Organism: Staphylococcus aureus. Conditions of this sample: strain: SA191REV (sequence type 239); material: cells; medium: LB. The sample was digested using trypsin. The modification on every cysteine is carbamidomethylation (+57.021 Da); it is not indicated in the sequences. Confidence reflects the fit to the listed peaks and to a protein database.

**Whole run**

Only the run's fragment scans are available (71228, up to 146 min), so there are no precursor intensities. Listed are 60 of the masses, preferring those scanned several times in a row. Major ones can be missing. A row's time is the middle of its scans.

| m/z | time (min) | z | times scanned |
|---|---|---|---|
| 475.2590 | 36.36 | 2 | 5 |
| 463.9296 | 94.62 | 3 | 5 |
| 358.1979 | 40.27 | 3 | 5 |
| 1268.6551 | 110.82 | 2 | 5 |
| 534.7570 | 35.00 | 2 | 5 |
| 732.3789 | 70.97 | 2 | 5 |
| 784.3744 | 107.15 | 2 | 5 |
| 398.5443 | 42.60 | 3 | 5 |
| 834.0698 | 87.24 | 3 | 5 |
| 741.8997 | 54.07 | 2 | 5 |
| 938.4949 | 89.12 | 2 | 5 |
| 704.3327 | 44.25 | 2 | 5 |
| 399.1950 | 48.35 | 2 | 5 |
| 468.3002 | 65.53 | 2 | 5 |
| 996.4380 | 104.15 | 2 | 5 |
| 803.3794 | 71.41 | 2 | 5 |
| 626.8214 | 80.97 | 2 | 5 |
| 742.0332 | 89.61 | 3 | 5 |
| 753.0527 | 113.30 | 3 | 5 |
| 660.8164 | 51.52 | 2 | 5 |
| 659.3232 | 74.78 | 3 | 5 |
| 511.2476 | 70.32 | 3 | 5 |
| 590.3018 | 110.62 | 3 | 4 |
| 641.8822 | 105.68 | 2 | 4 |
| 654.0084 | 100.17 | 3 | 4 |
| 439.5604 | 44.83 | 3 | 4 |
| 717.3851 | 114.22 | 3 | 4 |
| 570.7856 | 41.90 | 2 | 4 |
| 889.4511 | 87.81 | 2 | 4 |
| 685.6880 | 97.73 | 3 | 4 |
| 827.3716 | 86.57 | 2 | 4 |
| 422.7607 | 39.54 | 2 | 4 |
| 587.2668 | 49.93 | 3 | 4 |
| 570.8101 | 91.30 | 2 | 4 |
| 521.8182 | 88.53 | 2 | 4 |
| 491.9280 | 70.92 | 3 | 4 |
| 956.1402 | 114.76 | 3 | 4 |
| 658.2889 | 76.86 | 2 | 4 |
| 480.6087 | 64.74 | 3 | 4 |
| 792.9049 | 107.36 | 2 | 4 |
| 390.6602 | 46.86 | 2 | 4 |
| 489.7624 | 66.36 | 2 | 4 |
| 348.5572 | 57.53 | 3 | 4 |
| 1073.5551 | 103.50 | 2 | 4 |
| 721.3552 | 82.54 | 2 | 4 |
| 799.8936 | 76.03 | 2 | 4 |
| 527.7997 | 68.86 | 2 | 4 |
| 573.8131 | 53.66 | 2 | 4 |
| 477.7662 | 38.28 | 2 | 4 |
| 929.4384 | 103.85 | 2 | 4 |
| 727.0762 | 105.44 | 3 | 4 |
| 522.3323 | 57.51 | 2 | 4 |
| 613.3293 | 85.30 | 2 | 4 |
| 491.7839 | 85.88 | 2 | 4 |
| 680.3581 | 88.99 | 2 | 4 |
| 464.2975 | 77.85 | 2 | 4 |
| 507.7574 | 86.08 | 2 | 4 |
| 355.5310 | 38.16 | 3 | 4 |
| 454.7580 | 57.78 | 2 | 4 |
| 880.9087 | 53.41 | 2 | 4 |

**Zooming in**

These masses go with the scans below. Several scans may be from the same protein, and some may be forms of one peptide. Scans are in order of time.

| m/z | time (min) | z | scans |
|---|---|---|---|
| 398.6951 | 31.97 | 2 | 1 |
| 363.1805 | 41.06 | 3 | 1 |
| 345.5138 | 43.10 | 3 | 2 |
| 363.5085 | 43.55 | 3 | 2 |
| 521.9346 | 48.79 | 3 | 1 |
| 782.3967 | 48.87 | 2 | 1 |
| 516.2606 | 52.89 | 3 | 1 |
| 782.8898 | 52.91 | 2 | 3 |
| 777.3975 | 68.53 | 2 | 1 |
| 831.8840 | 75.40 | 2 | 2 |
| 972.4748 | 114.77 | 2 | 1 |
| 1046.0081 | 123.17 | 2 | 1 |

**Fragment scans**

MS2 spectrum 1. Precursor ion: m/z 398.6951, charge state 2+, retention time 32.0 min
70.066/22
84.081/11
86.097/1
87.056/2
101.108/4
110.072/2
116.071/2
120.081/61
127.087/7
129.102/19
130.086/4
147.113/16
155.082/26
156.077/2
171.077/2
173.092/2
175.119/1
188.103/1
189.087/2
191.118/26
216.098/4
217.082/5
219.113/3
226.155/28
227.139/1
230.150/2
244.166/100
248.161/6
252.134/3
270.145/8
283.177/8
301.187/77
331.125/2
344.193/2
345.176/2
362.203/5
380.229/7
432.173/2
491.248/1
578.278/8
Identified fragments: {"147.11": "y1 +K", "248.16": "y2 +T", "362.20": "y3 +N", "491.25": "y4 +E", "578.28": "y5 +S", "219.11": "b2 +AF", "129.10": "y1-H2O", "130.09": "y1-NH3", "230.15": "y2-H2O", "344.19": "y3-H2O", "345.18": "y3-NH3", "191.12": "a2", "331.13": "internal SEN", "432.17": "internal SENT", "84.08": "Imm-K-NH3", "87.06": "Imm-N", "101.11": "Imm-K", "120.08": "Imm-F"}
Best candidate: AFSENTK
Match confidence: probable

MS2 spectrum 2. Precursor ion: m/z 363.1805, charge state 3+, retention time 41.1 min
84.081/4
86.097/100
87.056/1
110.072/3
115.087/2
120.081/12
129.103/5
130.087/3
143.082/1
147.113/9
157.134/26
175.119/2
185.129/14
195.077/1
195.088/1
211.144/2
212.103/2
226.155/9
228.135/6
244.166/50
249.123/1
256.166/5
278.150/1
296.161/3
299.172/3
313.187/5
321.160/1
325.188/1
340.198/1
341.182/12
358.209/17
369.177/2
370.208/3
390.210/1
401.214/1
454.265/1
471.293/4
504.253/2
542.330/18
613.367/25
Identified fragments: {"175.12": "y1 +R", "504.25": "y5", "321.16": "y6 2+ +H", "390.21": "b3 +FEL", "369.18": "b7-H2O 2+", "249.12": "a2", "86.10": "Imm-L/I", "87.06": "Imm-N", "110.07": "Imm-H", "120.08": "Imm-F"}
Best candidate: FELGHNGASR
Match confidence: probable

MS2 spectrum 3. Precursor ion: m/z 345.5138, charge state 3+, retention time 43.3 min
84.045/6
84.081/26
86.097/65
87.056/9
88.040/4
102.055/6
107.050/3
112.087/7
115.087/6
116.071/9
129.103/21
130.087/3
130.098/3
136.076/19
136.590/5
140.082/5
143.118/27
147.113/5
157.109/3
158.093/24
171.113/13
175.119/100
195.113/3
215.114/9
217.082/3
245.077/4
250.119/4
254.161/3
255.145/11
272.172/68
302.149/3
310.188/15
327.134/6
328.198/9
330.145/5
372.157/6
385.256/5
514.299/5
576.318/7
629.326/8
Identified fragments: {"175.12": "y1 +R", "272.17": "y2 +P", "136.59": "y2 2+", "385.26": "y3 +L", "514.30": "y4 +E", "629.33": "y5 +D", "157.11": "y1-H2O", "158.09": "y1-NH3", "254.16": "y2-H2O", "255.15": "y2-NH3", "87.06": "a1", "250.12": "a2", "217.08": "internal DE-CO", "245.08": "internal DE", "84.05": "Imm-E-H2O", "84.08": "Imm-K-NH3", "86.10": "Imm-L/I", "88.04": "Imm-D", "102.06": "Imm-E", "112.09": "Imm-R-NH3", "136.08": "Imm-Y"}
Best candidate: NYKDELPR
Match confidence: confident

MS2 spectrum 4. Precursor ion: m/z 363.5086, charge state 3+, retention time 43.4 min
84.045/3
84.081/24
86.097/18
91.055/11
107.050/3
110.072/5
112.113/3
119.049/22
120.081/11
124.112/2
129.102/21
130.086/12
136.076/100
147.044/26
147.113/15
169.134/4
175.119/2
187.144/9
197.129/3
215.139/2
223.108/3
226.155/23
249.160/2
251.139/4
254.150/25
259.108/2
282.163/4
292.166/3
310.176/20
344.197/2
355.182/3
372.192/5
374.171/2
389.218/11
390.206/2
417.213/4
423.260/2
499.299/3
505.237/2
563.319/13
Identified fragments: {"175.12": "y1 +R", "505.24": "y5", "390.21": "b3 +FEL", "259.11": "b2-H2O", "372.19": "b3-H2O", "84.05": "Imm-E-H2O", "86.10": "Imm-L/I", "110.07": "Imm-H", "120.08": "Imm-F"}
Best candidate: FELGHN(+0.98)GASR
Match confidence: unlikely

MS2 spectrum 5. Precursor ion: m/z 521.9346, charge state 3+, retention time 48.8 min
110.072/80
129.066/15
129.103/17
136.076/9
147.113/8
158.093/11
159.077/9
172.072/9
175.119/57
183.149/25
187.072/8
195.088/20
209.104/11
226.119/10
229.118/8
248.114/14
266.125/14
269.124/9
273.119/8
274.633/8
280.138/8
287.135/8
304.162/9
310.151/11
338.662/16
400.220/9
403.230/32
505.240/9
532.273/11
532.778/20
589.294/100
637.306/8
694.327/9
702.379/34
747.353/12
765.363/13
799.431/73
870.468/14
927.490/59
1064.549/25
Identified fragments: {"175.12": "y1 +R", "304.16": "y2 +E", "403.23": "y3 +V", "532.27": "y4 +E", "589.29": "y5 +G", "702.38": "y6 +L", "799.43": "y7 +P", "400.22": "y7 2+", "870.47": "y8 +A", "927.49": "y9 +G", "1064.55": "y10 +H", "532.78": "y10 2+", "129.07": "b2 +AG", "637.31": "b7", "694.33": "b8 +G", "765.36": "b9 +A", "158.09": "y1-NH3", "287.14": "y2-NH3", "310.15": "b7-H2O 2+", "338.66": "b8-H2O 2+", "747.35": "b9-H2O", "159.08": "internal GT", "172.07": "internal NG", "187.07": "internal GE", "195.09": "internal HG", "226.12": "internal GAP", "229.12": "internal EV", "266.13": "internal HGA", "273.12": "internal GTN", "110.07": "Imm-H"}
Best candidate: AGTNGVHGAPLGEVER
Match confidence: confident

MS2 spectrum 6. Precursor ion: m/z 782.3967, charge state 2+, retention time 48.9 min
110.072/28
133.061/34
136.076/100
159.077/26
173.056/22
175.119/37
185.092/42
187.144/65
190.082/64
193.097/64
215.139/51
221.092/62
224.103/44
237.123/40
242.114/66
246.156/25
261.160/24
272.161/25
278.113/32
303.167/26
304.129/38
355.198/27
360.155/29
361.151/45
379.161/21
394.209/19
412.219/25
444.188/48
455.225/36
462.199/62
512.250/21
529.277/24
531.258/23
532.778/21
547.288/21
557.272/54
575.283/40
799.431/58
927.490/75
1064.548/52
The same neutral mass as scan 5, at another charge and at about the same time. The peaks in common include that scan's y1, y7, y9, y10 and y10 2+.
Identified fragments: {"175.12": "y1 +R", "799.43": "y7", "927.49": "y9 +GA", "1064.55": "y10 +H", "532.78": "y10 2+", "110.07": "Imm-H"}
Best candidate: AGTNGVHGAPLGEVER
Match confidence: probable

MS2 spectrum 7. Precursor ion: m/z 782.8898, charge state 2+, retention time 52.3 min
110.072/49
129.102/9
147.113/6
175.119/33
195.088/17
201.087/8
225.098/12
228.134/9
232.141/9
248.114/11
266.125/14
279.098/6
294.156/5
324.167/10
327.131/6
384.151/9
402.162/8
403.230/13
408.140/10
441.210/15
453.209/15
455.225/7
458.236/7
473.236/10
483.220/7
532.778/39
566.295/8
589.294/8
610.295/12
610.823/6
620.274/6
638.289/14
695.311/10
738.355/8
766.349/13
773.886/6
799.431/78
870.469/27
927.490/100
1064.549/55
Against scan 5, the neutral mass is about 0.98 Da heavier. Recurring here: scan 5's y1, y3, y5, y7, y8, y9, y10 and y10 2+. Moved by the same mass: that scan's b7 to 638.29, b8 to 695.31, b9 to 766.35.
Identified fragments: {"175.12": "y1 +R", "403.23": "y3 +VE", "589.29": "y5 +GE", "799.43": "y7 +PL", "870.47": "y8 +A", "927.49": "y9 +G", "1064.55": "y10 +H", "532.78": "y10 2+", "610.82": "y12 2+ +GV", "402.16": "b5", "638.29": "b7 +VH", "695.31": "b8 +G", "766.35": "b9 +A", "327.13": "b4-H2O", "384.15": "b5-H2O", "483.22": "b6-H2O", "620.27": "b7-H2O", "610.30": "a7", "738.36": "a9", "773.89": "precursor-H2O 2+", "195.09": "internal HG", "266.13": "internal HGA", "294.16": "internal GVH", "110.07": "Imm-H"}
Best candidate: AGTN(+0.98)GVHGAPLGEVER
Match confidence: probable

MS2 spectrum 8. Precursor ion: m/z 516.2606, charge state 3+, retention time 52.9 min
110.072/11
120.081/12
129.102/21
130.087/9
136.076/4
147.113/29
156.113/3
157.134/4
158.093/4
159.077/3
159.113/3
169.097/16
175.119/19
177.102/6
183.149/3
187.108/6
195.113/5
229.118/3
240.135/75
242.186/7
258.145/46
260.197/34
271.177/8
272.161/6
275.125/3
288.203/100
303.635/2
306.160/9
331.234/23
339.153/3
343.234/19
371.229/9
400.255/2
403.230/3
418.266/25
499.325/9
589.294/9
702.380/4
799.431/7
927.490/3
Identified fragments: {"175.12": "y1 +R", "403.23": "y3 +VE", "589.29": "y5 +GE", "702.38": "y6 +L", "799.43": "y7 +P", "927.49": "y9 +GA", "339.15": "b8 2+", "158.09": "y1-NH3", "110.07": "Imm-H"}
Best candidate: AGTN(-17.03)GVHGAPLGEVER
Match confidence: unlikely

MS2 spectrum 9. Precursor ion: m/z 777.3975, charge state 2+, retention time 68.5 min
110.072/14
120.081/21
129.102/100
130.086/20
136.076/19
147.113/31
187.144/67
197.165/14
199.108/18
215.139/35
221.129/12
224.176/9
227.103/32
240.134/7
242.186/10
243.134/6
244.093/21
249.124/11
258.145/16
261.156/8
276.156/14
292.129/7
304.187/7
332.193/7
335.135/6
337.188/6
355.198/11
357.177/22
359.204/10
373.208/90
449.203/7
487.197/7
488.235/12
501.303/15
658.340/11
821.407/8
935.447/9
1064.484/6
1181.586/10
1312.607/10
Identified fragments: {"147.11": "y1 +K", "276.16": "y2 +E", "373.21": "y3 +P", "488.24": "y4 +D", "658.34": "y6 +GL", "821.41": "y7 +Y", "935.45": "y8 +N", "1064.48": "y9 +E", "1312.61": "y11 +TF", "242.19": "b2 +KL", "1181.59": "b10", "129.10": "y1-H2O", "130.09": "y1-NH3", "258.15": "y2-H2O", "355.20": "y3-H2O", "224.18": "b2-H2O", "187.14": "internal LT-CO", "199.11": "internal PE-CO", "215.14": "internal LT", "221.13": "internal TF-CO", "227.10": "internal PE", "244.09": "internal EN", "249.12": "internal TF", "335.14": "internal NYG", "449.20": "internal YGLD", "120.08": "Imm-F", "136.08": "Imm-Y"}
Best candidate: KLTFENYGLDPEK
Match confidence: confident

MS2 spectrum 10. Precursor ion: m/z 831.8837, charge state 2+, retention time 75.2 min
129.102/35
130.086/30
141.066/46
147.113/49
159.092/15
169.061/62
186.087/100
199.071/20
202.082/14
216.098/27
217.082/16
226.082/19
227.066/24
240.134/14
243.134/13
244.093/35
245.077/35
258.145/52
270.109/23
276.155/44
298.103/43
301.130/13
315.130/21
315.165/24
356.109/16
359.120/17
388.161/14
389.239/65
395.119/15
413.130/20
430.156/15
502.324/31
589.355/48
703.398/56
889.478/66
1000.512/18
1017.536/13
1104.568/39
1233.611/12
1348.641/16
Identified fragments: {"147.11": "y1 +K", "276.16": "y2 +E", "389.24": "y3 +L", "502.32": "y4 +L", "589.36": "y5 +S", "703.40": "y6 +N", "889.48": "y7 +W", "1017.54": "y8 +Q", "1104.57": "y9 +S", "1233.61": "y10 +E", "1348.64": "y11 +D", "186.09": "b2 +AN", "315.13": "b3 +E", "430.16": "b4 +D", "129.10": "y1-H2O", "130.09": "y1-NH3", "258.15": "y2-H2O", "1000.51": "y8-NH3", "169.06": "b2-NH3", "298.10": "b3-NH3", "413.13": "b4-NH3", "199.07": "internal ES-H2O", "202.08": "internal NS", "216.10": "internal SQ", "217.08": "internal ES", "226.08": "internal NE-H2O", "227.07": "internal ED-H2O", "243.13": "internal LE", "244.09": "internal NE", "245.08": "internal ED", "301.13": "internal WN", "315.17": "internal NSL", "359.12": "internal NED", "388.16": "internal WNS", "159.09": "Imm-W"}
Best candidate: ANEDESQWNSLLEK
Match confidence: confident

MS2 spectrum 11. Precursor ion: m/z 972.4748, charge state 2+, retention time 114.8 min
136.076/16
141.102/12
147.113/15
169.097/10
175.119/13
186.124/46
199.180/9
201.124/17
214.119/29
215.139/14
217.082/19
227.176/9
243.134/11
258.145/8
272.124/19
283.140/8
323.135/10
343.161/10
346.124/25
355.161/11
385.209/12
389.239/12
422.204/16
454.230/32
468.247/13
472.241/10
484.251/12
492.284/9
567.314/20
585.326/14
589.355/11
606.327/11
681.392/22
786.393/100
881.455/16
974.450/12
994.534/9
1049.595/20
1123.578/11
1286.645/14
Identified fragments: {"147.11": "y1 +K", "492.28": "y4 +TML", "606.33": "y5 +N", "881.46": "y7 +FQ", "994.53": "y8 +I", "1123.58": "y9 +E", "1286.65": "y10 +Y", "214.12": "b2 +NV", "283.14": "b3-H2O", "186.12": "a2", "346.12": "internal SEE", "136.08": "Imm-Y"}
Best candidate: NVSEEVYEIFQNTMLK
Match confidence: confident

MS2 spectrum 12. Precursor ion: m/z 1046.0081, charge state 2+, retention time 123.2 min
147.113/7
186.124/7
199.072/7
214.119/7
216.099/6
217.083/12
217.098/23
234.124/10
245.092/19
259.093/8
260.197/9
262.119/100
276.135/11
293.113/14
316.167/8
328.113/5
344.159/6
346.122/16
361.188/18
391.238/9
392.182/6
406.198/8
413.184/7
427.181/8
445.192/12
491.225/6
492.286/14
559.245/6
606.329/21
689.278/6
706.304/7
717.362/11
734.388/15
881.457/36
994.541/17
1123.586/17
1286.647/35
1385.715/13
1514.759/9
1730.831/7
Compared with scan 11, this peptide measures about 147.07 Da heavier. Recurring here: scan 11's y1, y4, y5, y7, y8, y9 and y10. Shifted by that mass: scan 11's b2 to 361.19 (b3 here).
Identified fragments: {"147.11": "y1 +K", "260.20": "y2 +L", "391.24": "y3 +M", "492.29": "y4 +T", "606.33": "y5 +N", "734.39": "y6 +Q", "881.46": "y7 +F", "994.54": "y8 +I", "1123.59": "y9 +E", "1286.65": "y10 +Y", "1385.72": "y11 +V", "1514.76": "y12 +E", "1730.83": "y14 +SE", "262.12": "b2 +FN", "361.19": "b3 +V", "706.30": "b6 +SEE", "717.36": "y6-NH3", "245.09": "b2-NH3", "344.16": "b3-NH3", "689.28": "b6-NH3", "234.12": "a2", "186.12": "internal NV-CO", "199.07": "internal SE-H2O", "214.12": "internal NV", "216.10": "internal NT", "217.08": "internal SE", "259.09": "internal EE", "276.14": "internal FQ", "293.11": "internal YE", "328.11": "internal SEE-H2O", "346.12": "internal SEE", "392.18": "internal EVY", "406.20": "internal YEI", "445.19": "internal VSEE", "491.23": "internal FQNT"}
Best candidate: FNVSEEVYEIFQNTMLK
Match confidence: confident

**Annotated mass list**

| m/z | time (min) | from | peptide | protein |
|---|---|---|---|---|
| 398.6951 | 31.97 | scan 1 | AFSENTK | tkt |
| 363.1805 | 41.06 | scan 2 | FELGHNGASR | tkt |
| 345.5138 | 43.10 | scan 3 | NYKDELPR | tkt |
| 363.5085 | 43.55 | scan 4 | FELGHN(+0.98)GASR (only a guess) | tkt, if the peptide is right |
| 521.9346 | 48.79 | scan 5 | AGTNGVHGAPLGEVER | tkt |
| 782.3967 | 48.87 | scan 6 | AGTNGVHGAPLGEVER | tkt |
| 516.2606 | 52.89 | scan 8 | AGTN(-17.03)GVHGAPLGEVER (only a guess) | tkt, if the peptide is right |
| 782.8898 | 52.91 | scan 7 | AGTN(+0.98)GVHGAPLGEVER | tkt |
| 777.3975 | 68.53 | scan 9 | KLTFENYGLDPEK | tkt |
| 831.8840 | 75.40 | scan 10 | ANEDESQWNSLLEK | tkt |
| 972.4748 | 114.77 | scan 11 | NVSEEVYEIFQNTMLK | tkt |
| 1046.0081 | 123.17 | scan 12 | FNVSEEVYEIFQNTMLK | tkt |

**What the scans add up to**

- Scans 1, 2, 3, 5, 6, 7, 9, 10, 11 and 12: 8 peptides of Transketolase (tkt, P66962). These scans cover residues 197-203, 255-283, 285-301, 303-316 and 339-356 of its 662 residues. Scans 4 and 8 may belong here too.